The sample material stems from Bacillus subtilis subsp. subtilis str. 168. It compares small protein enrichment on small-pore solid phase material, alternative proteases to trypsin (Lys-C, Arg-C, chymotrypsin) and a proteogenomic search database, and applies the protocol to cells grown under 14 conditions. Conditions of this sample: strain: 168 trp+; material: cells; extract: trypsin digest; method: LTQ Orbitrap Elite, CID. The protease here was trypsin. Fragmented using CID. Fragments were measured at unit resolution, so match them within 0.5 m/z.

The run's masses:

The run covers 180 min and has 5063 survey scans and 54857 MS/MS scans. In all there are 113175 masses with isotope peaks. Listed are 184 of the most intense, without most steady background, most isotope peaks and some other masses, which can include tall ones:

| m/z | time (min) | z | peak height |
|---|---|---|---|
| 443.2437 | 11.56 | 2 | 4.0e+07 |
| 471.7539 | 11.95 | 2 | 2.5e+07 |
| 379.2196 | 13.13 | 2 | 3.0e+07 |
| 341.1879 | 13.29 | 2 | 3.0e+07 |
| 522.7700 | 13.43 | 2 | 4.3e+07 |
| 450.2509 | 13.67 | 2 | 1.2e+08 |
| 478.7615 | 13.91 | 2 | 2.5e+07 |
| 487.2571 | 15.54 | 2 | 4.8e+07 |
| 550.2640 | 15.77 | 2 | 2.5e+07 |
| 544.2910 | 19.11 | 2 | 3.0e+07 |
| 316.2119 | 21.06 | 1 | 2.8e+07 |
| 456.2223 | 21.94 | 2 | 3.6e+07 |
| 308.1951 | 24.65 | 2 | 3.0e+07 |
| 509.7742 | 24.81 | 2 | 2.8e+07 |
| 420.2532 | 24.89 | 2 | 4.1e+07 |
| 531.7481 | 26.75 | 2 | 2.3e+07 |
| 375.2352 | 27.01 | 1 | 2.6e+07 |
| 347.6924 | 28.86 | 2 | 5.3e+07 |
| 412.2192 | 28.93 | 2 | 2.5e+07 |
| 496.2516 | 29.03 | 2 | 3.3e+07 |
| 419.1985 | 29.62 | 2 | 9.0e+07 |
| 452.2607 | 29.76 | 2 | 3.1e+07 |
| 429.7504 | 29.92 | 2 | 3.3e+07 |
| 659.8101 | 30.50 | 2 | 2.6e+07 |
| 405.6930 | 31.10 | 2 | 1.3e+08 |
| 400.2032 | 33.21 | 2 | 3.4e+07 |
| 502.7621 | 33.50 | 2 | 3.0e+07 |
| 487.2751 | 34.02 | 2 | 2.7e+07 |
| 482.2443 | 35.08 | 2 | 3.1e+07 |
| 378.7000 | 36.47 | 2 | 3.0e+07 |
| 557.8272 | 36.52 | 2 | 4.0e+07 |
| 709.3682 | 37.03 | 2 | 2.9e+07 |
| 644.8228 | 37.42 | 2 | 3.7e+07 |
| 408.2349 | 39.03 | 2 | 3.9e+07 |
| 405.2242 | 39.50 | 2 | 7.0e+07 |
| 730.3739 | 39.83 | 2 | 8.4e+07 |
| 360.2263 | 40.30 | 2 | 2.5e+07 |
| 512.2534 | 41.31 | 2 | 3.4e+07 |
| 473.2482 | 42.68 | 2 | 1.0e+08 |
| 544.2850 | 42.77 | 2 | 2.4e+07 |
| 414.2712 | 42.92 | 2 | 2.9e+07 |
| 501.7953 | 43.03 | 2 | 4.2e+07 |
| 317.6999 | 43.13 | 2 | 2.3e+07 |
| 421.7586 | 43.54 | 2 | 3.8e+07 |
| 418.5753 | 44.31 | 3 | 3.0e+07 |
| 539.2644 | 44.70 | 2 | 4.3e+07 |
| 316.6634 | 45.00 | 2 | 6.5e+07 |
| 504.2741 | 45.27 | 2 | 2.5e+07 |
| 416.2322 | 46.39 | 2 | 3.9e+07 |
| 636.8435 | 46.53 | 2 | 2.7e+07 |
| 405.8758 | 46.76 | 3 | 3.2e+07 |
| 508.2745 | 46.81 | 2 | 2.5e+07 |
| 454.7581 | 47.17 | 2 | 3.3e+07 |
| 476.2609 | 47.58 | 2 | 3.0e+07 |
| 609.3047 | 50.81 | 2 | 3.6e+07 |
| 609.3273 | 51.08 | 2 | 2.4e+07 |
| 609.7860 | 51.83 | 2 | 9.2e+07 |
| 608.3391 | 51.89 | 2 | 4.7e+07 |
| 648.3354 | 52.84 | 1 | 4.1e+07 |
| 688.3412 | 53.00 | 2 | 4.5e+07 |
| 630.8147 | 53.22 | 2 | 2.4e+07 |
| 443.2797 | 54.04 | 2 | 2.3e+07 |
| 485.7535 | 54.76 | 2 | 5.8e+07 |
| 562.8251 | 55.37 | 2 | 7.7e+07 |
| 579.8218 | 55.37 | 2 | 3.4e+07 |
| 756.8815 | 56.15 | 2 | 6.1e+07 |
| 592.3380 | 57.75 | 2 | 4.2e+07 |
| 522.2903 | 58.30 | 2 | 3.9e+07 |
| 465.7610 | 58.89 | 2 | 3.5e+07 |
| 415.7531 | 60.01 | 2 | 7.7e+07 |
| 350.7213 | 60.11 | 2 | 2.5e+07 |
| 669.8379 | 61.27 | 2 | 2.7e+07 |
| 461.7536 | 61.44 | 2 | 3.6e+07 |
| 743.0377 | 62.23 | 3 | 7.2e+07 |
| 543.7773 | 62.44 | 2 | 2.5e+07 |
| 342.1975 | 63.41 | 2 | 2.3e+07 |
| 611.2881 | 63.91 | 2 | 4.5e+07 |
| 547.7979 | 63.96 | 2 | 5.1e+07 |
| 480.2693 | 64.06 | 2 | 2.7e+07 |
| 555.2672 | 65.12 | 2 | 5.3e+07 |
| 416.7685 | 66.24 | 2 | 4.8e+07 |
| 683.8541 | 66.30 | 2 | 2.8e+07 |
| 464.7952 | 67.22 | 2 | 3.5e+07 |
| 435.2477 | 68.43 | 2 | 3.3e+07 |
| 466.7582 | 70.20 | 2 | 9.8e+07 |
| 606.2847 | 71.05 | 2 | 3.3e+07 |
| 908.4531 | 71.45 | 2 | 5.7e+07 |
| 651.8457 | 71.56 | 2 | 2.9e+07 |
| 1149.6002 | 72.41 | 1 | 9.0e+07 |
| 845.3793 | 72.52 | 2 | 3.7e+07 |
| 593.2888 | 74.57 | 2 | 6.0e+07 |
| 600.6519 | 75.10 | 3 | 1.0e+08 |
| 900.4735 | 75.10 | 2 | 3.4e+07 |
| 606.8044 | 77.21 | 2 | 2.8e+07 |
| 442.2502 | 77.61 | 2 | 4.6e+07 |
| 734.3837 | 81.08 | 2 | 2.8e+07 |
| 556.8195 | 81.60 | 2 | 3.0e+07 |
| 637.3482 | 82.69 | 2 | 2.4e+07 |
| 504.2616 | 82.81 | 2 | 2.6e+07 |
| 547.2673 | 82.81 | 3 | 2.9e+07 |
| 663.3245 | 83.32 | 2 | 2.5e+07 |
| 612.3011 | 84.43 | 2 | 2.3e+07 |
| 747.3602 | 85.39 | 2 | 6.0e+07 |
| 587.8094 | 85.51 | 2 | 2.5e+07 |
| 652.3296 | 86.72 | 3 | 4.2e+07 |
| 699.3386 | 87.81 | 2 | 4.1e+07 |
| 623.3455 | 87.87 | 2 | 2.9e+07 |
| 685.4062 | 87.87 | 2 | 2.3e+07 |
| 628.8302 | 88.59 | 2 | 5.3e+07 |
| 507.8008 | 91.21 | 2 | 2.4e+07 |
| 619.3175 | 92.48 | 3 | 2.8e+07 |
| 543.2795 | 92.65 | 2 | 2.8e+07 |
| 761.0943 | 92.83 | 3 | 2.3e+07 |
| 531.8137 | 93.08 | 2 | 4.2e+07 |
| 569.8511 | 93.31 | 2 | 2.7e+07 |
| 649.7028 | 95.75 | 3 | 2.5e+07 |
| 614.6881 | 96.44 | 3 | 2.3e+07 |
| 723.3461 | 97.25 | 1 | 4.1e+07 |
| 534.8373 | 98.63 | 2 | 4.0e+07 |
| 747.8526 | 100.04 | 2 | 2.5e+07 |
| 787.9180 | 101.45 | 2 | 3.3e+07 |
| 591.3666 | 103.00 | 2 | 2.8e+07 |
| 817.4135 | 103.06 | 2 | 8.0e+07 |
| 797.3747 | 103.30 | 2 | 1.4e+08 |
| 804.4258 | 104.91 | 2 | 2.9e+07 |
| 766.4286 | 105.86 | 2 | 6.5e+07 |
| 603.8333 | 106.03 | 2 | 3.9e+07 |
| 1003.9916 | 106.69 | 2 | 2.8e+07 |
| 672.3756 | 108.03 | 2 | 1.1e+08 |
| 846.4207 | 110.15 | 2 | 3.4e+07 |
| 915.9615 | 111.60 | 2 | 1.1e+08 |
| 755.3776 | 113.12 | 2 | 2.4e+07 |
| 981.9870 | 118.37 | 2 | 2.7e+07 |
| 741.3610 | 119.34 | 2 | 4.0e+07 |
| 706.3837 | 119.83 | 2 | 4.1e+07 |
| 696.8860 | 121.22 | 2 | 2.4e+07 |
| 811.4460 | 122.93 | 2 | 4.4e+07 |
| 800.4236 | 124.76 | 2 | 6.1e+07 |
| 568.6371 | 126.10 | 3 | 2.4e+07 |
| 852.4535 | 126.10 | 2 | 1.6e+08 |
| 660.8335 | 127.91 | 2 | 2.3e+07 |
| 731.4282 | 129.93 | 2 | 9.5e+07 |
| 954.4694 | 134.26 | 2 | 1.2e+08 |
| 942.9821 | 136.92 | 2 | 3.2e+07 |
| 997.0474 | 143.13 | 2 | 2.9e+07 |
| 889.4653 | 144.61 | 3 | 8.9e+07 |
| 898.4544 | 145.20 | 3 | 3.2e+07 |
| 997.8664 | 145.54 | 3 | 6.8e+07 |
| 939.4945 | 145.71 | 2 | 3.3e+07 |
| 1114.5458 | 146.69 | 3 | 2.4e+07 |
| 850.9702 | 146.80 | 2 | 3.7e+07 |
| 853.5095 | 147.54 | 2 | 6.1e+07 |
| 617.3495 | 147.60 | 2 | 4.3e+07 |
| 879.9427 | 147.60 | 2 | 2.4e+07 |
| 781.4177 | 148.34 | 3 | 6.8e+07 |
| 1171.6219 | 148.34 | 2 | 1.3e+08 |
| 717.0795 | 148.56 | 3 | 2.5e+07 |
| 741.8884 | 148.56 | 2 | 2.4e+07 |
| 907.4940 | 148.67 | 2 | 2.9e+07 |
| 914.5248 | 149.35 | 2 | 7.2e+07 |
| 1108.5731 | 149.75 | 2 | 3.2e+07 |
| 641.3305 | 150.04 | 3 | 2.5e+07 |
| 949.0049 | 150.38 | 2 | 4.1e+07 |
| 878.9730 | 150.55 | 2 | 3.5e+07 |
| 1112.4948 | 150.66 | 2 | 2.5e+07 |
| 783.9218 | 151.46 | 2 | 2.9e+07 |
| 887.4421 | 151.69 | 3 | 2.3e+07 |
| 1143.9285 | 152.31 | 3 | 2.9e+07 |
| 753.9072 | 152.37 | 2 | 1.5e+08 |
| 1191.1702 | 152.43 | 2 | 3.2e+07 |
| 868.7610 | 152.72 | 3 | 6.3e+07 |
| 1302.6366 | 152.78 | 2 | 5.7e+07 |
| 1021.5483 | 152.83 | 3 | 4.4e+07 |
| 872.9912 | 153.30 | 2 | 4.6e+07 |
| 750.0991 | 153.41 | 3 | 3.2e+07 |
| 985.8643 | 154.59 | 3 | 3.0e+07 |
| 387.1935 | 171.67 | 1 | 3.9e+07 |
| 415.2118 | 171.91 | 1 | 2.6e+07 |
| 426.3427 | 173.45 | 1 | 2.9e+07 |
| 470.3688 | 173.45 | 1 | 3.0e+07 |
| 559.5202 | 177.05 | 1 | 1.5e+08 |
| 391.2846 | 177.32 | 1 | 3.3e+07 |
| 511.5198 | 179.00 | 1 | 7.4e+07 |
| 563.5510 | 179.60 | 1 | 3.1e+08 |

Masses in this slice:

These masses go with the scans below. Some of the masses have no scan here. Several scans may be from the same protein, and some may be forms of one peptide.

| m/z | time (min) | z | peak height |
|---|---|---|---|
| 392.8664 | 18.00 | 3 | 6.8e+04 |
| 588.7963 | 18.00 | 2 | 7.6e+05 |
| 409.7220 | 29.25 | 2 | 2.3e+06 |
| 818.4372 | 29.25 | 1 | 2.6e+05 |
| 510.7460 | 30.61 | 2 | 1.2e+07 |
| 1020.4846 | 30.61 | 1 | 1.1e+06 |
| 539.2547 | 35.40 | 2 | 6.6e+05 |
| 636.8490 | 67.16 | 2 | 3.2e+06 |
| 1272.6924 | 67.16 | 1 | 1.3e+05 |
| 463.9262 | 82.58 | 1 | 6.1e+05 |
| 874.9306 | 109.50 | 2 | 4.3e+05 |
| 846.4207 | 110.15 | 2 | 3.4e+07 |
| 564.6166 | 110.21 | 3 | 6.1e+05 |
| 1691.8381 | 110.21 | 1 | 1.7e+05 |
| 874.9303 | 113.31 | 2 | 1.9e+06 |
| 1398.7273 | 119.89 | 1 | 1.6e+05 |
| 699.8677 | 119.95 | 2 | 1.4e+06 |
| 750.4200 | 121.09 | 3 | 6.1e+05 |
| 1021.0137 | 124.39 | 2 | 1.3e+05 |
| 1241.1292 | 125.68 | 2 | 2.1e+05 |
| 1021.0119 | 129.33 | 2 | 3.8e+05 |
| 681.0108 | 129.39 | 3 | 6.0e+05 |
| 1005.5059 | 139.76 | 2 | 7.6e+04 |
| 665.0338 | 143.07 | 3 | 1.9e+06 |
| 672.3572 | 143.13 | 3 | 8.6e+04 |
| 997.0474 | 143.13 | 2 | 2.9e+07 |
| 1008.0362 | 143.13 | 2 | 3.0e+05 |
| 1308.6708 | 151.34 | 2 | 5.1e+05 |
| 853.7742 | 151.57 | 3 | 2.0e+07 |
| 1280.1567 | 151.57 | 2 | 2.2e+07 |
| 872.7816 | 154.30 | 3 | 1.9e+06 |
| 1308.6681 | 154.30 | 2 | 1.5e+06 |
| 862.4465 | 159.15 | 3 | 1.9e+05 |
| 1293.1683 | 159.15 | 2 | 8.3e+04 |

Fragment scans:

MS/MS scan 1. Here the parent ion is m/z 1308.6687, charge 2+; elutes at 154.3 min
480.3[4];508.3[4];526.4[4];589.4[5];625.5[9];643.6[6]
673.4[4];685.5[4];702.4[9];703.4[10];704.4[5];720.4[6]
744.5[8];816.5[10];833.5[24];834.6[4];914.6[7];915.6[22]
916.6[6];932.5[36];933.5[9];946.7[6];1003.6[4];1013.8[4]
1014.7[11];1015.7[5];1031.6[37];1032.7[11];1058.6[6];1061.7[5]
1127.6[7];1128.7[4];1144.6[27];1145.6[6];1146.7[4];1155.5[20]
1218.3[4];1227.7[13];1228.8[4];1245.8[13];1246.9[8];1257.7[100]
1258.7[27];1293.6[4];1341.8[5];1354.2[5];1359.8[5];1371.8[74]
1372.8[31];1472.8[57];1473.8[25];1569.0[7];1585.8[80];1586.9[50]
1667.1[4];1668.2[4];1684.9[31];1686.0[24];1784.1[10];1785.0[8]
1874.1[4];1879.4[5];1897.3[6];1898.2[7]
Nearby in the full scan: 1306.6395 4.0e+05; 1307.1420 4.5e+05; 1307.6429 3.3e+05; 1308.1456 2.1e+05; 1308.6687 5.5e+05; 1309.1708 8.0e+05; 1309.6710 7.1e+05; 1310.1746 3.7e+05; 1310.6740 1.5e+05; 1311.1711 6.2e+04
Best hit: [+57.0215]-YSPDSIIVVLTNPVDAMTYAVYK (outside chance); or YSPD[+57.0215]SIIVVLTNPVDAMTYAVYK (outside chance)
The doubt is over which residue is modified.
Peak annotations (top candidate): 1257.7: y11; 1585.8: y14; 1371.8: y12; 1472.8: y13; 1586.9: y14 isotope; 1031.6: b9; 932.5: b8; 1372.8: y12 isotope; 1684.9: y15; 1144.6: b10; 1258.7: y11 isotope; 1473.8: y13 isotope; 833.5: b7; 1686.0: y15 isotope; 1155.5: y21^2+; 1245.8: b11; 1227.7: b11-H2O; 1032.7: b9 isotope; 1784.1: y16; 703.4: b6-NH3; 816.5: b7-NH3; 933.5: b8 isotope; 625.5: y5-H2O; 702.4: b6-H2O; 1785.0: y16 isotope; 1246.9: b11 isotope; 744.5: y6; 1569.0: y14-NH3; 914.6: b8-H2O; 643.6: y5; 720.4: b6; 946.7: y8; 1145.6: b10 isotope; 1061.7: y9; 1341.8: b12-H2O; 1359.8: b12; 589.4: b5-H2O; 704.4: b6-NH3 isotope; 1228.8: b11-H2O isotope; 834.6: b7 isotope; 1003.6: a9; 480.3: y4

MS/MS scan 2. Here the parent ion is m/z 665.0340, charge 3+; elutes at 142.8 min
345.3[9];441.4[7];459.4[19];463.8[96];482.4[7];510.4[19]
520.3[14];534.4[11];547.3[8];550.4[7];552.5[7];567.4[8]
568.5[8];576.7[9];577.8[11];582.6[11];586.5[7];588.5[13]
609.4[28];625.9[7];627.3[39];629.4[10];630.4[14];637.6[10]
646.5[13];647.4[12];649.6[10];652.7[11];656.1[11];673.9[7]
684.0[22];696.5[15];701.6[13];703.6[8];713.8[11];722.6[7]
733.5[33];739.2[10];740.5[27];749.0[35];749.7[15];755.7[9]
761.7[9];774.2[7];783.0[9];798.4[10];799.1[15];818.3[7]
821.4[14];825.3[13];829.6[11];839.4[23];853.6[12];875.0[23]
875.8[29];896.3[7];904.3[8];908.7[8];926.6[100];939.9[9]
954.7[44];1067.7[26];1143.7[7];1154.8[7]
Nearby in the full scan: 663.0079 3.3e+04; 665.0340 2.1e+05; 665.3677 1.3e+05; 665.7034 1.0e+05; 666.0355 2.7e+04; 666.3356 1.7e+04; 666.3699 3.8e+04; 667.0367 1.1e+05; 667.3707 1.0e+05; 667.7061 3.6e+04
Best hit: ELADVVLVDIPQLENPTK (secure)
Peak annotations: 926.6: y8; 463.8: y8^2+; 954.7: b9; 627.3: y11^2+ or b6; 733.5: y13^2+; 609.4: b6-H2O; 740.5: b7; 1067.7: b10; 684.0: y12^2+; 459.4: y4; 520.3: y9^2+; 588.5: y5; 825.3: b15^2+; 701.6: y6; 829.6: y7; 534.4: b10^2+; 577.8: y10^2+; 783.0: y14^2+; 345.3: y3; 703.6: b13^2+; 1154.8: y10; 774.2: y14-H2O^2+; 722.6: b7-H2O; 441.4: y4-H2O

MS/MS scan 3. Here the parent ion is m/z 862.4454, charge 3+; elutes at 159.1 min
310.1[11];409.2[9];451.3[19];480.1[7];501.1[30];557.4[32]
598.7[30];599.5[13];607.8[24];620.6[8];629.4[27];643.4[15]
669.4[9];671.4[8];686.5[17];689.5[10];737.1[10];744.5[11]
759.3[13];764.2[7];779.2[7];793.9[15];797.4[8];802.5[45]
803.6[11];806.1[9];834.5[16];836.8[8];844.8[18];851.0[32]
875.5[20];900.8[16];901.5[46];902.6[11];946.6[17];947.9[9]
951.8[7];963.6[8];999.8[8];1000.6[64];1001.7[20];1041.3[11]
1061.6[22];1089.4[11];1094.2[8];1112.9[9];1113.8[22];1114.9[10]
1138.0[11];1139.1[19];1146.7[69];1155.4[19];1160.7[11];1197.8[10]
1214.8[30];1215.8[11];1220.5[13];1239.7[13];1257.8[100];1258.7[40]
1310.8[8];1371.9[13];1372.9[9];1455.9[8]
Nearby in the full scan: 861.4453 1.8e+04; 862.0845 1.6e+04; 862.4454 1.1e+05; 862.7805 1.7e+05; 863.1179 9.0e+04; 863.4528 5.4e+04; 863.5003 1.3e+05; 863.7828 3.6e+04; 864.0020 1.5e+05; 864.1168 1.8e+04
Best hit: [+26.0157]-YSPDSIIVVLTNPVDAMTYAVYK (favoured)
Peak annotations: 1257.8: y11; 1000.6: b9; 901.5: b8; 802.5: b7; 1258.7: y11 isotope; 557.4: b10^2+; 1214.8: b11; 501.1: b9^2+; 629.4: y11^2+; 1061.6: y9; 1113.8: b10; 875.5: y7; 1001.7: b9 isotope; 1155.4: y21^2+; 686.5: y12^2+; 946.6: y8; 643.4: y5; 793.9: y14^2+; 1371.9: y12; 1239.7: y11-H2O; 1220.5: b22^2+; 902.6: b8 isotope; 803.6: b7 isotope; 1089.4: b20^2+; 1160.7: y10; 1215.8: b11 isotope; 744.5: y6; 1114.9: b10 isotope; 737.1: y13^2+; 689.5: b6; 1372.9: y12 isotope; 409.2: y3; 1310.8: b12-H2O; 671.4: b6-H2O; 1455.9: y13-NH3; 620.6: y11-H2O^2+

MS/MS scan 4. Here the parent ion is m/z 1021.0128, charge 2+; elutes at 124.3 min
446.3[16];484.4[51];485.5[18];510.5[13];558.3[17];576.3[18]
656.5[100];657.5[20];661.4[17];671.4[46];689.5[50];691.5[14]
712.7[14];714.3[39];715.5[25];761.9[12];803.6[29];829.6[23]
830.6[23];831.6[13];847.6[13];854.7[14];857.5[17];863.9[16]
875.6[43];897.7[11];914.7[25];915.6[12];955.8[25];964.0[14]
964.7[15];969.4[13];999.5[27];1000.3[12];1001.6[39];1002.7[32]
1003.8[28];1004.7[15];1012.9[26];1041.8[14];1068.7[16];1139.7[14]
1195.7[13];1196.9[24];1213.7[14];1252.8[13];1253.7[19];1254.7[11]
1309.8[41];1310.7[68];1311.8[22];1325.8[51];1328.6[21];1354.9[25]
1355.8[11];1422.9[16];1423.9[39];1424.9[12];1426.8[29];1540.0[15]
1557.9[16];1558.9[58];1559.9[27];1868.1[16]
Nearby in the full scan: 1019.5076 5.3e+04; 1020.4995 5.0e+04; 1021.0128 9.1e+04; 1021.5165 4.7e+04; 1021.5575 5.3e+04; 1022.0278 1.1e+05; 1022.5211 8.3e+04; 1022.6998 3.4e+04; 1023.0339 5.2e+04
Best hit: DVTGFVLGGH[+57.0215]GDDMVPLVR (favoured)
Peak annotations: 484.4: y4; 1309.8: y12; 1001.6: y9; 714.3: y6 or b7-H2O; 829.6: y7; 485.5: y4 isotope; 1422.9: y13; 1557.9: b15; 854.7: y16-H2O^2+; 1252.8: y11; 1195.7: y10

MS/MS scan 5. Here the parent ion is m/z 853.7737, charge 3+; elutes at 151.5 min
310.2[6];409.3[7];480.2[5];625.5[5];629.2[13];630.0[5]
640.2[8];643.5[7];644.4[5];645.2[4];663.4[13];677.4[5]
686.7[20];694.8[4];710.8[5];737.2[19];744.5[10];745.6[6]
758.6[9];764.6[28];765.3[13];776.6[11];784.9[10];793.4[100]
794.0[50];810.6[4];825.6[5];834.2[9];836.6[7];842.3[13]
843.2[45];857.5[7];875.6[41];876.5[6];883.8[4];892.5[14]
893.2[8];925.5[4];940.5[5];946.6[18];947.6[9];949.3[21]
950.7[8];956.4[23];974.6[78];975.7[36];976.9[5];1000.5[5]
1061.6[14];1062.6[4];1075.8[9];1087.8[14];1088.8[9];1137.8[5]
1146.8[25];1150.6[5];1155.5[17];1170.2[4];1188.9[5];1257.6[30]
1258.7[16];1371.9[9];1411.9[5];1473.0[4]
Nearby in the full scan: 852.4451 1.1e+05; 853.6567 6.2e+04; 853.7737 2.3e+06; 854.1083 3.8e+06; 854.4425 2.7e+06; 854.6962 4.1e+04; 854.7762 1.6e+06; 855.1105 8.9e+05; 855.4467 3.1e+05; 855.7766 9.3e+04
Best hit: YSPDSIIVVLTNPVDAMTYAVYK (secure)
Peak annotations: 793.4: y14^2+; 974.6: b9; 843.2: y15^2+ or b16^2+; 875.6: y7 or b8; 975.7: b9 isotope; 1257.6: y11; 949.3: y17^2+; 686.7: y12^2+; 737.2: y13^2+; 946.6: y8; 1155.5: y21^2+; 1258.7: y11 isotope; 1061.6: y9; 892.5: y16^2+; 1087.8: b10; 629.2: y11^2+; 663.4: b6; 776.6: b7; 744.5: y6; 834.2: b16-H2O^2+ or y15-H2O^2+; 1088.8: b10 isotope; 1371.9: y12; 758.6: b7-H2O; 947.6: y8 isotope; 643.5: y5; 409.3: y3; 310.2: y2; 745.6: y6 isotope; 1188.9: b11; 625.5: y5-H2O; 677.4: y12-H2O^2+; 1473.0: y13; 1062.6: y9 isotope

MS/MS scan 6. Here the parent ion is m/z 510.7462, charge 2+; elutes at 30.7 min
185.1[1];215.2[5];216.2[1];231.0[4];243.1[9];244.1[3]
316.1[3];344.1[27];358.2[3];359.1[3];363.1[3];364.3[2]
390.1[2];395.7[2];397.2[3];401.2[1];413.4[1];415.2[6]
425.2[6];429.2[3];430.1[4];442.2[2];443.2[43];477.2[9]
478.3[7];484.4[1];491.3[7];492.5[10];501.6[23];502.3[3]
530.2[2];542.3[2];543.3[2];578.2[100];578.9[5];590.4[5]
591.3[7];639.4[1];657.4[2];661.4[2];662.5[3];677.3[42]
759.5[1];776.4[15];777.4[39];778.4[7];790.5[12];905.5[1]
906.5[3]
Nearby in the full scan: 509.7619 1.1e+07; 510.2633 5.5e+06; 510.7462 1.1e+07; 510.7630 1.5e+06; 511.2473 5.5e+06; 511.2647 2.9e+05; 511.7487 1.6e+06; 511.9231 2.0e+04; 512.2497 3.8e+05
Best hit: DDLVSTNEK (secure)
Peak annotations: 578.2: y5; 443.2: b4; 677.3: y6; 344.1: b3; 501.6: p-H2O^2+; 790.5: y7; 491.3: y4; 425.2: b4-H2O; 415.2: a4; 231.0: b2; 316.1: a3; 530.2: b5; 395.7: y7^2+

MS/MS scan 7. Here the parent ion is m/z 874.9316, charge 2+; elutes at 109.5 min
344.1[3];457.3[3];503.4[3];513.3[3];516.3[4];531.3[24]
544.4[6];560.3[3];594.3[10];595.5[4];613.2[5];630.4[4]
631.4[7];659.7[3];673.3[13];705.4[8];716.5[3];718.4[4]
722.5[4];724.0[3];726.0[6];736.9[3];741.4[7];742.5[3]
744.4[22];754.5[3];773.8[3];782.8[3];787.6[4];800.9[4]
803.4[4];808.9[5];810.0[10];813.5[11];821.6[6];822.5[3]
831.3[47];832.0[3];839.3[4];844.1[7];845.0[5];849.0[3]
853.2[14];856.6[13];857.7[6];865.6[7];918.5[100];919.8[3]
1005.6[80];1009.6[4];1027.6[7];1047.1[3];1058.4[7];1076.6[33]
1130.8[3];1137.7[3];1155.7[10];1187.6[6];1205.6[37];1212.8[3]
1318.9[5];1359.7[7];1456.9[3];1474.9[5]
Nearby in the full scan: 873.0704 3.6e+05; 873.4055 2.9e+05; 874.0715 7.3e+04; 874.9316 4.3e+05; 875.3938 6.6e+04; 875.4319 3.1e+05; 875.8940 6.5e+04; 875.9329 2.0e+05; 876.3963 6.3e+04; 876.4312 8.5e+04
Best hit: ALDMLEASPVQGFD[+57.0215]AK (uncertain); or ALDMLEASPVQGFDAK[+57.0215] (outside chance)
The doubt is over which residue is modified.
Peak annotations (top candidate): 918.5: y8; 1005.6: y9; 1205.6: y11; 1076.6: y10; 744.4: b7; 673.3: b6; 813.5: b8-H2O; 594.3: y5; 1155.7: b11; 705.4: y6-NH3; 1359.7: b13; 1027.6: b10; 544.4: b5; 1187.6: y11-H2O; 516.3: a5; 722.5: y6; 1009.6: b10-H2O; 503.4: y9^2+; 716.5: a7; 1212.8: b12; 1137.7: b11-H2O

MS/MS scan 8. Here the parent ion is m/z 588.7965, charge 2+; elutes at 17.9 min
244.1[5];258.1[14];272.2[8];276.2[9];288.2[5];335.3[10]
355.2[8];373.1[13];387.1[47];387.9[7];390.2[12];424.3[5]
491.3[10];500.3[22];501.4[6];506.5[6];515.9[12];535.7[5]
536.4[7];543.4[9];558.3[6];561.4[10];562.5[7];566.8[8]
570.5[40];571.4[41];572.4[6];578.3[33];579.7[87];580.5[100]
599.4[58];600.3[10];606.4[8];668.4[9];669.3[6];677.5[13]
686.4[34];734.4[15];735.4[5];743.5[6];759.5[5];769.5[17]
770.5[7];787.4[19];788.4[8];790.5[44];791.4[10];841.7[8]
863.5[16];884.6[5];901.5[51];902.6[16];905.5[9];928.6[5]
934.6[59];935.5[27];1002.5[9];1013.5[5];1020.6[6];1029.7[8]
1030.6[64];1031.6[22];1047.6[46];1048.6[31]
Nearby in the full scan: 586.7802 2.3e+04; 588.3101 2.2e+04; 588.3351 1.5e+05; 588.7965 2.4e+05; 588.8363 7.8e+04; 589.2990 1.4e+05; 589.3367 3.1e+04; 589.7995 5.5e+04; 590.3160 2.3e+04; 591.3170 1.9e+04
Against scan 6, the neutral mass is about 156.10 Da heavier. Shared peaks include that scan's y4, y5, y6 and y7. Moved by the same mass: scan 6's b2 to 387.1 (b3 here), b3 to 500.3 (b4 here), b4 to 599.4 (b5 here), b5 to 686.4 (b6 here).
Best hit: RDDLVSTNEK (secure)
Peak annotations: 579.7: p-H2O^2+; 1030.6: b9; 599.4: b5; 901.5: b8; 387.1: b3; 790.5: y7; 686.4: b6; 578.3: y5; 500.3: b4; 1031.6: b9 isotope; 787.4: b7; 769.5: b7-H2O; 902.6: b8 isotope; 677.5: y6; 373.1: y3-NH3; 515.9: b9^2+; 390.2: y3; 561.4: y5-NH3; 791.4: y7 isotope; 491.3: y4; 600.3: b5 isotope; 905.5: y8; 1002.5: y9-H2O or a9; 668.4: b6-H2O; 276.2: y2; 788.4: b7 isotope; 272.2: b2; 501.4: b4 isotope; 1020.6: y9; 759.5: a7; 1013.5: b9-NH3; 244.1: a2

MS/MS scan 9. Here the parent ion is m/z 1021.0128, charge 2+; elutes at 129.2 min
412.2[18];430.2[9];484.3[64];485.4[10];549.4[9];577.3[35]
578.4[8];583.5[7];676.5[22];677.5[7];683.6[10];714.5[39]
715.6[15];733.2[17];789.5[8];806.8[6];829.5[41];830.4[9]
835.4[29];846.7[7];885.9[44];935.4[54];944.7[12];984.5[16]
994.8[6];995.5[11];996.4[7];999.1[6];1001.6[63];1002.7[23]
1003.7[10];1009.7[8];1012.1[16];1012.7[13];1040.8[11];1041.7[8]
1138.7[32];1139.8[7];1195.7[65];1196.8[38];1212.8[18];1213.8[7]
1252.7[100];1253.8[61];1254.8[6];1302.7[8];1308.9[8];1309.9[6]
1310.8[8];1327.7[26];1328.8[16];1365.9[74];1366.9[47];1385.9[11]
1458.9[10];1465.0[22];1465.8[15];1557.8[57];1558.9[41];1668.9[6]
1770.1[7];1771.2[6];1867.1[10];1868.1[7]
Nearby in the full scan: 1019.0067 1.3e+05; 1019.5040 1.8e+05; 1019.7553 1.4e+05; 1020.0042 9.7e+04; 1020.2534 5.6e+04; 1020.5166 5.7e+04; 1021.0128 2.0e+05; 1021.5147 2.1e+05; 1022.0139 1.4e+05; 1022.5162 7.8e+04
Best hit: [+57.0215]-DVTGFVLGGHGDDMVPLVR (probable)
Peak annotations: 1252.7: y12; 1365.9: y13; 1195.7: y11; 484.3: y4; 1001.6: y9; 1253.8: y12 isotope; 1557.8: b15; 935.4: y18^2+; 1366.9: y13 isotope; 885.9: y17^2+; 829.5: y7; 1558.9: b15 isotope; 714.5: y6; 1196.8: y11 isotope; 577.3: b5; 1138.7: y10; 835.4: y16^2+; 1327.7: b13; 1002.7: y9 isotope; 676.5: b6; 1465.0: y14; 412.2: b4-H2O; 1212.8: b12; 733.2: y14^2+; 1012.1: p-H2O^2+; 1328.8: b13 isotope; 715.6: y6 isotope; 1465.8: y14 isotope; 944.7: y8; 1040.8: b10; 683.6: y13^2+; 485.4: y4 isotope; 1867.1: b18; 430.2: b4; 549.4: a5; 830.4: y7 isotope; 1041.7: b10 isotope; 578.4: b5 isotope; 789.5: b7; 1770.1: y17; 1868.1: b18 isotope; 1213.8: b12 isotope; 846.7: b8; 1139.8: y10 isotope; 583.5: y5; 677.5: b6 isotope; 1668.9: y16; 806.8: y15^2+; 1771.2: y17 isotope

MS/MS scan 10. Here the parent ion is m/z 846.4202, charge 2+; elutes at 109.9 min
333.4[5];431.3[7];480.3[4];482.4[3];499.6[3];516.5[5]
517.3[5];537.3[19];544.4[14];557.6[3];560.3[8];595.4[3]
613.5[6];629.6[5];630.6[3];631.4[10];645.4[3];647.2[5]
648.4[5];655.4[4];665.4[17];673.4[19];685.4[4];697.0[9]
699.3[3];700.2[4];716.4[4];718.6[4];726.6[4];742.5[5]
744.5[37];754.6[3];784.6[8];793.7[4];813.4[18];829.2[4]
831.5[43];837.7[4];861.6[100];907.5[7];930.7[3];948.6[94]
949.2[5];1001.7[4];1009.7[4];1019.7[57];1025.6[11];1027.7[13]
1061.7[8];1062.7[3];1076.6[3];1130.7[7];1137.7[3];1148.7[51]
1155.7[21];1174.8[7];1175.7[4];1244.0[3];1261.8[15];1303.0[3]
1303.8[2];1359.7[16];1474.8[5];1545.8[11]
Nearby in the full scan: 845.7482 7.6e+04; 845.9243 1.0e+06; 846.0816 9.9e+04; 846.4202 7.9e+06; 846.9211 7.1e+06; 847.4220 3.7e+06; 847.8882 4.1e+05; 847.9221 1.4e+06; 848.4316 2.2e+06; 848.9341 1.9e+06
Best hit: ALDMLEASPVQGFDAK (secure)
Peak annotations: 861.6: y8; 948.6: y9; 1019.7: y10; 1148.7: y11; 831.5: b8; 744.5: b7; 1155.7: b11; 537.3: y5; 673.4: b6; 813.4: b8-H2O; 665.4: y6; 1359.7: b13; 1261.8: y12; 544.4: b5; 1027.7: b10; 1545.8: b15; 631.4: y12^2+; 697.0: y13^2+; 1130.7: y11-H2O; 431.3: b4; 648.4: y6-NH3; 1474.8: b14; 516.5: a5; 333.4: y3; 1001.7: y10-H2O; 1009.7: b10-H2O; 726.6: b7-H2O; 480.3: y4; 655.4: b6-H2O; 716.4: a7; 837.7: p-H2O^2+; 930.7: y9-H2O; 645.4: a6; 1137.7: b11-H2O; 754.6: y14^2+

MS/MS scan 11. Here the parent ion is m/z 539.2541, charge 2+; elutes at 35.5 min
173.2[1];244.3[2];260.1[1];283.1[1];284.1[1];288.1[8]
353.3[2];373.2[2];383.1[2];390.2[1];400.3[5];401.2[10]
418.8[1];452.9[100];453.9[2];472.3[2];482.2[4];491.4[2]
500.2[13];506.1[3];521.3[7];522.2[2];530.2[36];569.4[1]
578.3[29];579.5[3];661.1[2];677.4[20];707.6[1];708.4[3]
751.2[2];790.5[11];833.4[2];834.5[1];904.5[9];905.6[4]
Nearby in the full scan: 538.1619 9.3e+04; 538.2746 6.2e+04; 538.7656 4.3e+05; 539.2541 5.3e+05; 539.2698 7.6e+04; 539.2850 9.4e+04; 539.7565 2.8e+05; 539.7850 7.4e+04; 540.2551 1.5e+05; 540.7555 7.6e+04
Against scan 6, the neutral mass is about 57.02 Da heavier. The peaks in common include that scan's y4, y5, y6 and y7. Moved by the same mass: scan 6's b2 to 288.1, b3 to 401.2, b4 to 500.2.
Best hit: [+57.0215]-DDLVSTNEK (favoured); or D[+57.0215]DLVSTNEK (outside chance)
The doubt is over which residue is modified.
Peak annotations (top candidate): 530.2: p-H2O^2+; 578.3: y5; 677.4: y6; 500.2: b4; 790.5: y7; 401.2: b3; 288.1: b2; 482.2: b4-H2O; 579.5: y5 isotope; 491.4: y4; 390.2: y3

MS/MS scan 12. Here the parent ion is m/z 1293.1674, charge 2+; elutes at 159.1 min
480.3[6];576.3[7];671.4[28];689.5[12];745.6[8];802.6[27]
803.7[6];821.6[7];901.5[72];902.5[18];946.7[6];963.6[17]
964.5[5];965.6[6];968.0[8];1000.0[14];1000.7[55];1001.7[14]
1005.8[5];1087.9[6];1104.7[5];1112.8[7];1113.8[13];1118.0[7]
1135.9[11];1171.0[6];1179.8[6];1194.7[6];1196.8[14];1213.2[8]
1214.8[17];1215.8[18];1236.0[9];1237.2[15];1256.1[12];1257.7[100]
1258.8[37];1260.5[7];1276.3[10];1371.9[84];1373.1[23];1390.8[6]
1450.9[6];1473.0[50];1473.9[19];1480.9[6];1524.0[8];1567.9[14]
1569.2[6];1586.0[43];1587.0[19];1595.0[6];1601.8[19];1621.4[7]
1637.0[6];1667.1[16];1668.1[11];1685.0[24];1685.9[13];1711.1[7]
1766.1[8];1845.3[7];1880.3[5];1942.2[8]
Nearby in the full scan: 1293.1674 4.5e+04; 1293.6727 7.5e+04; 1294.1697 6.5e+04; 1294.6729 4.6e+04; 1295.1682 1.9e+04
Compared with scan 5, this peptide measures about 26.02 Da heavier. The peaks in common include scan 5's y8, y11, y12 and y13. Shifted by that mass: scan 5's b6 to 689.5, b7 to 802.6, b9 to 1000.7, b10 to 1113.8, b11 to 1214.8.
Best hit: [+26.0157]-YSPDSIIVVLTNPVDAMTYAVYK (probable)
Peak annotations: 1257.7: y11; 1371.9: y12; 901.5: b8; 1000.7: b9; 1473.0: y13; 1586.0: y14; 1258.8: y11 isotope; 671.4: b6-H2O; 802.6: b7; 1685.0: y15; 1587.0: y14 isotope; 1473.9: y13 isotope; 902.5: b8 isotope; 1214.8: b11; 1667.1: y15-H2O; 1001.7: b9 isotope; 1567.9: y14-H2O; 1196.8: b11-H2O; 1113.8: b10; 1685.9: y15 isotope; 689.5: b6; 1668.1: y15-H2O isotope; 1766.1: y16-H2O; 1711.1: b16; 576.3: b5; 803.7: b7 isotope; 946.7: y8; 480.3: y4; 1005.8: y18^2+

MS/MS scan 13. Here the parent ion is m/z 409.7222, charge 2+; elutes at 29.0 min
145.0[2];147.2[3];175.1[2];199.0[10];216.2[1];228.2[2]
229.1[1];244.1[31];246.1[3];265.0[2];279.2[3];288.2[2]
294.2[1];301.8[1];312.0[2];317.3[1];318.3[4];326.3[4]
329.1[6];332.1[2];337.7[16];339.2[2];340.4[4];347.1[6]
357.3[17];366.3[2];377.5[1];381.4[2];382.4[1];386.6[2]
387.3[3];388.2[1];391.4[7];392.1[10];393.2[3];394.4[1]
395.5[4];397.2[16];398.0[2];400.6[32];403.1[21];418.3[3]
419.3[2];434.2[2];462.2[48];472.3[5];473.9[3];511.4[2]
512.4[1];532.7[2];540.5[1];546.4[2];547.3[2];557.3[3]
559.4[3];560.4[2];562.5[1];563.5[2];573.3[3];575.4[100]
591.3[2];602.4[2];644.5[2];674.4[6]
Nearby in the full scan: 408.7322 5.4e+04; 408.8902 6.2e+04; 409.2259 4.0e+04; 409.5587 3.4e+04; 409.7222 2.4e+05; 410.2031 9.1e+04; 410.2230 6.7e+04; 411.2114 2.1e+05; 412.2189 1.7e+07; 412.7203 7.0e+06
Best hit: SGVLDTAR (secure)
Peak annotations: 575.4: y5; 462.2: y4; 400.6: p-H2O^2+; 244.1: b3; 357.3: b4; 337.7: y6^2+; 674.4: y6; 347.1: y3; 472.3: b5; 557.3: y5-H2O; 573.3: b6; 246.1: y2; 145.0: b2; 288.2: y5^2+

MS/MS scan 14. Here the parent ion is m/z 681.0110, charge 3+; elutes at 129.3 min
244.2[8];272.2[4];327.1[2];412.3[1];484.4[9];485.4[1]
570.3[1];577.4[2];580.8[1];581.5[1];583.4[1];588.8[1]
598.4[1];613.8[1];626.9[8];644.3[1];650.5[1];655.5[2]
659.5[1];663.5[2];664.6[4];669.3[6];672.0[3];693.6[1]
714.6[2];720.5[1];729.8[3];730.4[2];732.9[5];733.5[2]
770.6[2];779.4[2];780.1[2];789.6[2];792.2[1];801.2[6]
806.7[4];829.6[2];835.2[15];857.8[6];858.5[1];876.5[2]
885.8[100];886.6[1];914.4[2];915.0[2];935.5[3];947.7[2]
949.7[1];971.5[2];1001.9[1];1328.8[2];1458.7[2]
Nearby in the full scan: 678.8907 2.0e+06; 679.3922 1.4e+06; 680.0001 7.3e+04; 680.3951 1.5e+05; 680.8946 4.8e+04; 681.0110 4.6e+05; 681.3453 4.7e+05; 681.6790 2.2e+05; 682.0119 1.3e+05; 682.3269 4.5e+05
The same neutral mass as scan 9, at another charge and at about the same time. The peaks in common include that scan's b7, y4, y7, y14^2+, y15^2+, y16^2+ and y17^2+.
Best hit: [+57.0215]-DVTGFVLGGHGDDMVPLVR (favoured); or D[+57.0215]VTGFVLGGHGDDMVPLVR (outside chance)
The doubt is over which residue is modified.
Peak annotations (top candidate): 885.8: y17^2+; 835.2: y16^2+; 484.4: y4; 626.9: y12^2+; 244.2: a2; 732.9: y14^2+; 664.6: b13^2+; 806.7: y15^2+; 272.2: b2; 829.6: y7; 779.4: b15^2+; 789.6: b7; 876.5: y17-H2O^2+; 485.4: y4 isotope

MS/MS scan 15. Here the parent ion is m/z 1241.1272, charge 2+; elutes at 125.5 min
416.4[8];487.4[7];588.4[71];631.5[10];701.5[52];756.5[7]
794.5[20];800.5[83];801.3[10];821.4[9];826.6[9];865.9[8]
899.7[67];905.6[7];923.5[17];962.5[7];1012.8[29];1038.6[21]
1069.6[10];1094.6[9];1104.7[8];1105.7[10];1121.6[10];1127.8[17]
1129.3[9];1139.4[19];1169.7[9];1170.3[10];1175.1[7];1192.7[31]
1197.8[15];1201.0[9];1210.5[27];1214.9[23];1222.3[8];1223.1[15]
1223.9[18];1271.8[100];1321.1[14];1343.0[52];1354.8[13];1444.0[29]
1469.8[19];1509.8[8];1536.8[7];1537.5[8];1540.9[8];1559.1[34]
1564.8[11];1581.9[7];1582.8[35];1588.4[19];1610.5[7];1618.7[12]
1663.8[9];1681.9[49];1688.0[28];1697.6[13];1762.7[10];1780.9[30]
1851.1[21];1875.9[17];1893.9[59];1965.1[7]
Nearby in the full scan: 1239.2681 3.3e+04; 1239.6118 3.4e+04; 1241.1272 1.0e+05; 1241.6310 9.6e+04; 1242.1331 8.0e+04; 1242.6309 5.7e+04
Best hit: [+57.0215]-ITGTSNYEDTAGSDIVVITAGIAR (favoured)
Peak annotations: 1271.8: y13; 800.5: y8; 588.4: y6; 899.7: y9; 1893.9: b18; 701.5: y7; 1343.0: y14; 1681.9: b16; 1582.8: b15; 1559.1: y16; 1192.7: b11-H2O; 1780.9: b17; 1444.0: y15; 1012.8: y10; 1688.0: y17; 1214.9: y12; 1038.6: b9; 1851.1: y18; 794.5: b7; 1469.8: b14; 923.5: b8; 1127.8: y11; 1197.8: y12-NH3; 1354.8: b13; 1564.8: b15-H2O; 631.5: b6; 1105.7: y22^2+; 1121.6: b10-H2O; 1540.9: y16-H2O; 416.4: y4; 905.6: b8-H2O; 1965.1: y19; 487.4: y5

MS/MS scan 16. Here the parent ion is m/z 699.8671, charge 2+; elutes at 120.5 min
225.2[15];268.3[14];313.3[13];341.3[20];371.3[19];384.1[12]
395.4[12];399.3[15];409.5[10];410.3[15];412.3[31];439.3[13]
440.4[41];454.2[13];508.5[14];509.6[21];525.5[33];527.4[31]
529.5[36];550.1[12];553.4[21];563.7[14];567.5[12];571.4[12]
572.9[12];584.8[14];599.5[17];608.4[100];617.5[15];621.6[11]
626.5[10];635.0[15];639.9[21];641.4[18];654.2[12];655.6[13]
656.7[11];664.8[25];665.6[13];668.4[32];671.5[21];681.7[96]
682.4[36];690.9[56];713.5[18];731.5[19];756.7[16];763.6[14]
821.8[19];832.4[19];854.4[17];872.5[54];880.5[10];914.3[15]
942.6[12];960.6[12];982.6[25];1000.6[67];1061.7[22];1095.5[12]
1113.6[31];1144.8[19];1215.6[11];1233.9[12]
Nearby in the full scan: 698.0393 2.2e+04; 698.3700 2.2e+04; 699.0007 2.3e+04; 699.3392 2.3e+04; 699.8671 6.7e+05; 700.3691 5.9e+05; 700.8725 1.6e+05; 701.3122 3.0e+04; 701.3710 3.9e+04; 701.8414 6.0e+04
Best hit: VSVIGAGFTGATTAF (secure)
Peak annotations: 1000.6: y11; 690.9: p-H2O^2+; 872.5: y9; 668.4: y7; 1113.6: y12; 527.4: b6; 982.6: y11-H2O; 1061.7: b12; 731.5: b8; 832.4: b9; 371.3: a4; 713.5: b8-H2O; 399.3: b4; 268.3: b3-H2O; 439.3: y4; 960.6: b11; 942.6: b11-H2O; 1233.9: b14; 567.5: y6; 1215.6: b14-H2O

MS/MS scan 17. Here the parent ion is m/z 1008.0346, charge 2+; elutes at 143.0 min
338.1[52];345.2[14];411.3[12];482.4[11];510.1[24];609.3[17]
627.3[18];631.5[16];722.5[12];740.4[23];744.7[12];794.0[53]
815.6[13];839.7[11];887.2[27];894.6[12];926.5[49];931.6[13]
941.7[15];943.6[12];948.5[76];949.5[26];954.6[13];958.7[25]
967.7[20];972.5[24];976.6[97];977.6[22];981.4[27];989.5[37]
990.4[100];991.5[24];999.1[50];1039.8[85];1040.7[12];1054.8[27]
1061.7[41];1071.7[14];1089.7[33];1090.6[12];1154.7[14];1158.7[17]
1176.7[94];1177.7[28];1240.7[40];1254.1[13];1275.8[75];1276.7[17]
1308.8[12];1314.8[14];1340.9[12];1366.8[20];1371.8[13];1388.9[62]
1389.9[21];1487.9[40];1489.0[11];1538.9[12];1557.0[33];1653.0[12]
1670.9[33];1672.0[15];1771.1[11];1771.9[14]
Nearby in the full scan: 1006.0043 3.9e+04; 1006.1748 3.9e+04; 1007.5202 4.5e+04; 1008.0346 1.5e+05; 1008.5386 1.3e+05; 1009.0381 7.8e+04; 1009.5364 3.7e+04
Against scan 2, the neutral mass is about 21.97 Da heavier. Recurring here: that scan's b7, y3 and y8. Moved by the same mass, divided by the ion's charge: that scan's b9 to 976.6, b10 to 1089.7, y10 to 1176.7, y13^2+ to 744.7, y14^2+ to 794.0.
Best hit: ELADVVLVDIPQLENPTK and a sodium ion in place of a proton (+21.982 Da), position not fixed by the fragments (probable)
Peak annotations: 976.6: b9; 1176.7: y10; 1039.8: y9; 1275.8: y11; 1388.9: y12; 794.0: y14^2+; 999.1: p-H2O^2+; 926.5: y8; 1487.9: y13; 1089.7: b10; 1557.0: b14; 1670.9: b15; 1177.7: y10 isotope; 887.2: y16^2+; 958.7: b9-H2O; 740.4: b7; 977.6: b9 isotope; 1389.9: y12 isotope; 609.3: b6-H2O; 1276.7: y11 isotope; 1158.7: y10-H2O or a11; 1672.0: b15 isotope; 345.2: y3; 1071.7: b10-H2O; 1314.8: b12; 1371.8: y12-NH3; 1090.6: b10 isotope; 943.6: y17^2+; 744.7: y13^2+; 722.5: b7-H2O; 1653.0: b15-H2O; 1040.7: y9 isotope; 411.3: b4-H2O; 1538.9: b14-H2O; 1489.0: y13 isotope; 839.7: b8

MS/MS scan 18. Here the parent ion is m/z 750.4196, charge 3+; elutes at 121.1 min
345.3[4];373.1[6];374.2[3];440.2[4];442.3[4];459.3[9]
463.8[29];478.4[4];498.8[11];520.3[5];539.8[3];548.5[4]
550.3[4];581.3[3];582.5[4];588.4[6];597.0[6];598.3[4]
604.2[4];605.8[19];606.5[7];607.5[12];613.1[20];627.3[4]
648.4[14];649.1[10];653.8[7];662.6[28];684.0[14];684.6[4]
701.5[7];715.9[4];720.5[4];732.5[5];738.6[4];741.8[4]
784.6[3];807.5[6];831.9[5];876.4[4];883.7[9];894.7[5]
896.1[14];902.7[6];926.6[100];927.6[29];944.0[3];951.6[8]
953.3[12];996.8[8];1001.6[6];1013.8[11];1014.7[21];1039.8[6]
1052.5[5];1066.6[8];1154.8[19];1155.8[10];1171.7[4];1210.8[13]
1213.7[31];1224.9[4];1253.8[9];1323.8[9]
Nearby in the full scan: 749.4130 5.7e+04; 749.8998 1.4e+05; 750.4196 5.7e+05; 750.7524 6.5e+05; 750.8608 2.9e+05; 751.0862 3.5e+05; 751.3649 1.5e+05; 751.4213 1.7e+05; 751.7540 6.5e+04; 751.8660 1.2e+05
Against scan 2, this peptide measures about 256.16 Da heavier. The peaks in common include scan 2's y3, y4, y5, y6, y8, y8^2+, y10 and y12^2+. Shifted by that mass, divided by the ion's charge: that scan's b7 to 996.8 (b9 here), b9 to 1210.8 (b11 here), b10 to 1323.8 (b12 here), b10^2+ to 662.6 (b12^2+ here), b15^2+ to 953.3 (b17^2+ here).
Best hit: QKELADVVLVDIPQLENPTK (secure)
Peak annotations: 926.6: y8; 463.8: y8^2+; 927.6: y8 isotope; 662.6: b12^2+; 1154.8: y10; 605.8: b11^2+; 684.0: y12^2+; 896.1: b16^2+; 1210.8: b11; 953.3: b17^2+; 498.8: b9^2+; 1155.8: y10 isotope; 1323.8: b12; 1253.8: y11; 459.3: y4; 883.7: b8; 996.8: b9; 701.5: y6; 588.4: y5; 1039.8: y9; 1001.6: b18^2+; 548.5: b10^2+; 345.3: y3; 784.6: b7

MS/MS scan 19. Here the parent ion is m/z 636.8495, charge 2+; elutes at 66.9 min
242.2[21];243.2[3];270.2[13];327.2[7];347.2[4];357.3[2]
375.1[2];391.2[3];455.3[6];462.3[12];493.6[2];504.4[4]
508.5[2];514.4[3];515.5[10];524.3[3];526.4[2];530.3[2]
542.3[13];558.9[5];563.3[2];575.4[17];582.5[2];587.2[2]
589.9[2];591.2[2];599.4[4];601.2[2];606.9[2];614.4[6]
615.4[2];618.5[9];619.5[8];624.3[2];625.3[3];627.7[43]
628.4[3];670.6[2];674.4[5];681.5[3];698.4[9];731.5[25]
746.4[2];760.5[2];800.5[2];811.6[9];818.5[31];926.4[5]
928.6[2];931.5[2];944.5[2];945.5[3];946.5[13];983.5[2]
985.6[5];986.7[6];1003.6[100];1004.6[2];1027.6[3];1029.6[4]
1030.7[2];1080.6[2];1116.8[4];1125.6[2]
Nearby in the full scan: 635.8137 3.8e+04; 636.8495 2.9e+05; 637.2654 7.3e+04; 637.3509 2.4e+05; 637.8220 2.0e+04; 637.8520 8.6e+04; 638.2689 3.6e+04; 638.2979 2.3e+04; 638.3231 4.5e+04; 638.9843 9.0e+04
Against scan 13, this peptide measures about 454.25 Da heavier. Recurring here: that scan's y3, y4, y5 and y6. Moved by the same mass: that scan's b2 to 599.4 (b6 here), b3 to 698.4 (b7 here), b4 to 811.6 (b8 here), b5 to 926.4 (b9 here), b6 to 1027.6 (b10 here).
Best hit: [+57.0215]-VIGQSGVLDTAR (probable)
Peak annotations: 1003.6: y10; 627.7: p-H2O^2+; 818.5: y8; 731.5: y7; 242.2: a2; 575.4: y5; 542.3: b5; 946.5: y9; 270.2: b2; 462.3: y4; 698.4: b7; 811.6: b8; 327.2: b3; 455.3: b4; 558.9: y11^2+; 926.4: b9; 985.6: y10-H2O; 674.4: y6; 599.4: b6; 347.2: y3; 514.4: a5; 681.5: b7-NH3; 524.3: b5-H2O; 1027.6: b10; 1080.6: b11-H2O; 1004.6: y10 isotope

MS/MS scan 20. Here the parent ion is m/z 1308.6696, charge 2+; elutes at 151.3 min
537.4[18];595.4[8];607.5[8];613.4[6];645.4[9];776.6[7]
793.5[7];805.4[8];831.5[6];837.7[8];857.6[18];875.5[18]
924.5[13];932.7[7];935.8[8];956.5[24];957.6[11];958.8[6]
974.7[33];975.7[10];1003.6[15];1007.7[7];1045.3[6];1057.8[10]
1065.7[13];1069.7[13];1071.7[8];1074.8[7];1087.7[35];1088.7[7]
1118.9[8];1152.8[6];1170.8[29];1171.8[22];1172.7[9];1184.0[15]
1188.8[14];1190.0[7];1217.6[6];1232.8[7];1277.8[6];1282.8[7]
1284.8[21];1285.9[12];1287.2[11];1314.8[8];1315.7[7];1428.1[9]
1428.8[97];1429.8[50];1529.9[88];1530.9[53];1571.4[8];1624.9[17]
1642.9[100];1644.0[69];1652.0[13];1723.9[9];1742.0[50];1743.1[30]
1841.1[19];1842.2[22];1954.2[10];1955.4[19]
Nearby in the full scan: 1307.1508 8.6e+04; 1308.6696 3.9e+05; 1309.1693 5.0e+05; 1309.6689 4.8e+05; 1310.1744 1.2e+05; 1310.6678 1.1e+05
Compared with scan 5, this peptide measures about 57.03 Da heavier. The peaks in common include that scan's b7, b9, b10 and b11. Moved by the same mass, divided by the ion's charge: scan 5's y8 to 1003.6, y11 to 1314.8, y12 to 1428.8, y13 to 1529.9, y21^2+ to 1184.0.
Best hit: YSPDSIIVVLTNPVDAM[+57.0215]TYAVYK (favoured); or YSPDSIIVVLTNPVDAMTYAVYK[+57.0215] (outside chance)
The doubt is over which residue is modified.
Peak annotations (top candidate): 1642.9: y14; 1428.8: y12; 1529.9: y13; 1644.0: y14 isotope; 1530.9: y13 isotope; 1429.8: y12 isotope; 1742.0: y15; 1087.7: b10; 974.7: b9; 1743.1: y15 isotope; 1170.8: b11-H2O; 956.5: b9-H2O; 1842.2: y16 isotope; 1171.8: b11-H2O isotope; 1284.8: b12-H2O; 1841.1: y16; 875.5: b8; 857.6: b8-H2O; 1624.9: y14-H2O; 1003.6: y8; 1184.0: y21^2+; 1188.8: b11; 1069.7: b10-H2O; 1285.9: b12-H2O isotope; 957.6: b9-H2O isotope; 975.7: b9 isotope; 1954.2: y17; 645.4: b6-H2O; 1723.9: y15-H2O; 1314.8: y11; 776.6: b7; 932.7: y7; 1190.0: b11 isotope; 1315.7: y11 isotope; 1088.7: b10 isotope; 1217.6: y10

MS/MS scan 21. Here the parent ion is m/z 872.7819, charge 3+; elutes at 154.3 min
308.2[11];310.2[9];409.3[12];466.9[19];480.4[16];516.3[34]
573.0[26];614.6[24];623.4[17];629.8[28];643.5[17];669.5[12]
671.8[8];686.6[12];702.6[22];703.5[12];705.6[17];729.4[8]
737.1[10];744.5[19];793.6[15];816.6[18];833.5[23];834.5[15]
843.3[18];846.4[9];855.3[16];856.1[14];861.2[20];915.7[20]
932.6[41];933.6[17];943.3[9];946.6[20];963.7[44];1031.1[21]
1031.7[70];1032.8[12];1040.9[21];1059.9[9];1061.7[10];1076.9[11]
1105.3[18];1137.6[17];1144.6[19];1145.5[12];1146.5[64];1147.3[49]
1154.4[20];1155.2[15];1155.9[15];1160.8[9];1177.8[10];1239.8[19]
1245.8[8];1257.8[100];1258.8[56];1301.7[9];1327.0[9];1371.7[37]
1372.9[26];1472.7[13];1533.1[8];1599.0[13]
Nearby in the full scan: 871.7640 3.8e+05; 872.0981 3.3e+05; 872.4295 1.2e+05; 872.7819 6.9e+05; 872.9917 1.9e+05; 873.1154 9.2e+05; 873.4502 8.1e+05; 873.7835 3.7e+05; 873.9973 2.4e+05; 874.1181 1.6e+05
Against scan 5, this peptide measures about 57.02 Da heavier. Shared peaks include that scan's y8, y9, y11, y12, y12^2+, y13, y13^2+ and y14^2+. Moved by the same mass: that scan's b7 to 833.5, b9 to 1031.7, b10 to 1144.6, b11 to 1245.8.
Best hit: [+57.0215]-YSPDSIIVVLTNPVDAMTYAVYK (uncertain)
Peak annotations: 1257.8: y11; 1031.7: b9; 1258.8: y11 isotope; 932.6: b8; 1371.7: y12; 516.3: b9^2+; 629.8: y11^2+; 1372.9: y12 isotope; 614.6: b11-H2O^2+; 833.5: b7; 1154.4: b21^2+; 946.6: y8; 1144.6: b10; 744.5: y6; 843.3: y15^2+; 933.6: b8 isotope; 623.4: b11^2+; 643.5: y5; 480.4: y4; 793.6: y14^2+; 834.5: b7 isotope; 1472.7: y13; 1032.8: b9 isotope; 409.3: y3; 1145.5: b10 isotope; 686.6: y12^2+; 308.2: b2; 1061.7: y9; 737.1: y13^2+; 1160.8: y10; 310.2: y2; 1245.8: b11; 729.4: b13^2+

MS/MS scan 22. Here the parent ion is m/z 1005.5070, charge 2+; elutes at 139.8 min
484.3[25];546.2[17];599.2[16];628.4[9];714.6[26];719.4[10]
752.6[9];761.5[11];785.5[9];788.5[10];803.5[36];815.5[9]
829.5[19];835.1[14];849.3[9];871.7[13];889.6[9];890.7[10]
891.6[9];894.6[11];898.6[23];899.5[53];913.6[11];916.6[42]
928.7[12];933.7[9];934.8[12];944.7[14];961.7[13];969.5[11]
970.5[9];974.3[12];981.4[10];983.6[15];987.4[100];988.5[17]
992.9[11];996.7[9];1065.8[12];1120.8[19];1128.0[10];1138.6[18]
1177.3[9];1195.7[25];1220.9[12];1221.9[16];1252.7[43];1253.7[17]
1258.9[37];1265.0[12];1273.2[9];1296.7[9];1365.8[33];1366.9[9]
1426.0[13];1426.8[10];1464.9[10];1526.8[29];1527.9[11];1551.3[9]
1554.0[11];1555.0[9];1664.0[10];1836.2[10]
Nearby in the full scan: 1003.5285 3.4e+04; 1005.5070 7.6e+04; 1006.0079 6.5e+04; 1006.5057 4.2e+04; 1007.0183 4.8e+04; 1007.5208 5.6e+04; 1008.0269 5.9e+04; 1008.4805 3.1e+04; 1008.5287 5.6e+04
Relative to scan 9, the neutral mass is about 31.01 Da lighter. Recurring here: scan 9's y7, y8, y10, y11, y12, y13, y14 and y16^2+. Moved by the same mass: that scan's b5 to 546.2, b8 to 815.5, b13 to 1296.7, b15 to 1526.8.
Best hit: [+26.0157]-DVTGFVLGGHGDDMVPLVR (favoured)
Peak annotations: 1252.7: y12; 803.5: b16-H2O^2+; 1365.8: y13; 1526.8: b15; 714.6: y6; 484.3: y4; 1195.7: y11; 829.5: y7; 1138.6: y10; 546.2: b5; 1253.7: y12 isotope; 983.6: y9-H2O; 835.1: y16^2+; 944.7: y8; 1527.9: b15 isotope; 1464.9: y14; 1366.9: y13 isotope; 996.7: p-H2O^2+; 1296.7: b13; 815.5: b8

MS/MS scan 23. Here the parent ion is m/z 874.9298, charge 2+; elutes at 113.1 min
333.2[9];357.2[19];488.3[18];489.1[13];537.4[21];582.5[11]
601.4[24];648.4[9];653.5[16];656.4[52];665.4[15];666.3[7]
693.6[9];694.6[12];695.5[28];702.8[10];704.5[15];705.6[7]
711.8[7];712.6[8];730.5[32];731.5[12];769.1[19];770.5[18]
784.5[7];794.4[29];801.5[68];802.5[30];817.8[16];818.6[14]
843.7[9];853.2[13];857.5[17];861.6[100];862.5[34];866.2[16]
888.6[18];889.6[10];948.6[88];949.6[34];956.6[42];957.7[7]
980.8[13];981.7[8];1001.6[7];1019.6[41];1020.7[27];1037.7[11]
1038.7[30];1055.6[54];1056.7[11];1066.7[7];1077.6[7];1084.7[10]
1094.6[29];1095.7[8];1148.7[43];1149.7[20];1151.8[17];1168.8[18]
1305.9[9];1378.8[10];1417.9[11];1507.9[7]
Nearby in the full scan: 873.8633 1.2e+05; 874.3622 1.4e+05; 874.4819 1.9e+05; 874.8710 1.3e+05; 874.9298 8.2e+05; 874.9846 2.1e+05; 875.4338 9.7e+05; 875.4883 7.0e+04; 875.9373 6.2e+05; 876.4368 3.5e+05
Relative to scan 10, this peptide measures about 57.02 Da heavier. Shared peaks include that scan's y3, y5, y6, y8, y9, y10 and y11. Shifted by that mass: that scan's b4 to 488.3, b5 to 601.4, b6 to 730.5, b7 to 801.5, b8 to 888.6.
Best hit: [+57.0215]-ALDMLEASPVQGFDAK (favoured)
Peak annotations: 861.6: y8; 948.6: y9; 801.5: b7; 1148.7: y11; 1019.6: y10; 862.5: y8 isotope; 949.6: y9 isotope; 730.5: b6; 802.5: b7 isotope; 1020.7: y10 isotope; 601.4: b5; 537.4: y5; 1149.7: y11 isotope; 357.2: b3; 488.3: b4; 888.6: b8; 866.2: p-H2O^2+; 665.4: y6; 731.5: b6 isotope; 1084.7: b10; 889.6: b8 isotope; 333.2: y3; 648.4: y6-NH3; 712.6: b6-H2O; 784.5: b7-NH3; 1001.6: y10-H2O; 666.3: y6 isotope; 1066.7: b10-H2O; 1507.9: y14

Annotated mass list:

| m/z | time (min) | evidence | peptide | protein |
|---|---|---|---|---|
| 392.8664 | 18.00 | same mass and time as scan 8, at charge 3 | RDDLVSTNEK | mdh |
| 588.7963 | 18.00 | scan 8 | RDDLVSTNEK | mdh |
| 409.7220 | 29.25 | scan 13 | SGVLDTAR | mdh |
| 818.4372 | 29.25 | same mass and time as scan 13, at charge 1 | SGVLDTAR | mdh |
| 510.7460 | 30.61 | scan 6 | DDLVSTNEK | mdh |
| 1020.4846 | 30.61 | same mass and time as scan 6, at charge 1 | DDLVSTNEK | mdh |
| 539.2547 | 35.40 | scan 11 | [+57.0215]-DDLVSTNEK (site uncertain) | mdh |
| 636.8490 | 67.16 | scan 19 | [+57.0215]-VIGQSGVLDTAR | mdh |
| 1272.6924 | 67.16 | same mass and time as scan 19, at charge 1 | [+57.0215]-VIGQSGVLDTAR | mdh |
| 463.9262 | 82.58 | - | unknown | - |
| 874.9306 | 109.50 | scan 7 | ALDMLEASPVQGFD[+57.0215]AK (only a guess) | mdh, if the peptide is right |
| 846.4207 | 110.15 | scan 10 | ALDMLEASPVQGFDAK | mdh |
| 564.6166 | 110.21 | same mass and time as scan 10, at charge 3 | ALDMLEASPVQGFDAK | mdh |
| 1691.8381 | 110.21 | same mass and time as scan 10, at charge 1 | ALDMLEASPVQGFDAK | mdh |
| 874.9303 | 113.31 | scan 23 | [+57.0215]-ALDMLEASPVQGFDAK (uncertain) | mdh, if the peptide is right |
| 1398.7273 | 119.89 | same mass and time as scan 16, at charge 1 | VSVIGAGFTGATTAF | mdh |
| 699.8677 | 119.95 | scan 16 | VSVIGAGFTGATTAF | mdh |
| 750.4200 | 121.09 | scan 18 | QKELADVVLVDIPQLENPTK | mdh |
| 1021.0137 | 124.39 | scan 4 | DVTGFVLGGH[+57.0215]GDDMVPLVR (uncertain) | mdh, if the peptide is right |
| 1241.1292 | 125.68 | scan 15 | [+57.0215]-ITGTSNYEDTAGSDIVVITAGIAR (uncertain) | mdh, if the peptide is right |
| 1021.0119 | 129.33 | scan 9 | [+57.0215]-DVTGFVLGGHGDDMVPLVR | mdh |
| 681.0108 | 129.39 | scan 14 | [+57.0215]-DVTGFVLGGHGDDMVPLVR (uncertain) | mdh, if the peptide is right |
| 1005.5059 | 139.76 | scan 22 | [+26.0157]-DVTGFVLGGHGDDMVPLVR (uncertain) | mdh, if the peptide is right |
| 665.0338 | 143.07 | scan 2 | ELADVVLVDIPQLENPTK | mdh |
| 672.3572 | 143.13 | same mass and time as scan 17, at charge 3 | ELADVVLVDIPQLENPTK and a sodium ion in place of a proton (+21.982 Da), position not fixed by the fragments | mdh |
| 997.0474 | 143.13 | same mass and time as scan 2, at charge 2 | ELADVVLVDIPQLENPTK | mdh |
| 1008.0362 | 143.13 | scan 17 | ELADVVLVDIPQLENPTK, carrying a sodium ion in place of a proton (+21.982 Da) at an undetermined site | mdh |
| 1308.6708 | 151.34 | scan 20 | YSPDSIIVVLTNPVDAM[+57.0215]TYAVYK (uncertain) | mdh, if the peptide is right |
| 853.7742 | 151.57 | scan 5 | YSPDSIIVVLTNPVDAMTYAVYK | mdh |
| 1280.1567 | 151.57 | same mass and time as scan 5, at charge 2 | YSPDSIIVVLTNPVDAMTYAVYK | mdh |
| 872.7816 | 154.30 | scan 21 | [+57.0215]-YSPDSIIVVLTNPVDAMTYAVYK (uncertain) | mdh, if the peptide is right |
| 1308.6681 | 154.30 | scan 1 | [+57.0215]-YSPDSIIVVLTNPVDAMTYAVYK (only a guess) | mdh, if the peptide is right |
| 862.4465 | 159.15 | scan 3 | [+26.0157]-YSPDSIIVVLTNPVDAMTYAVYK (uncertain) | mdh, if the peptide is right |
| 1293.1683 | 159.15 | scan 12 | [+26.0157]-YSPDSIIVVLTNPVDAMTYAVYK | mdh |

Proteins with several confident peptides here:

- Scans 2, 5, 6, 8, 9, 10, 11, 12, 13, 16, 17, 18 and 19: 10 peptides of Malate dehydrogenase (mdh, P49814). These scans cover residues 8-22, 26-45, 48-63, 93-102, 114-136, 145-156 and 171-189 of its 312 residues. Scans 1, 3, 4, 7, 14, 15, 20, 21, 22 and 23 may belong here too.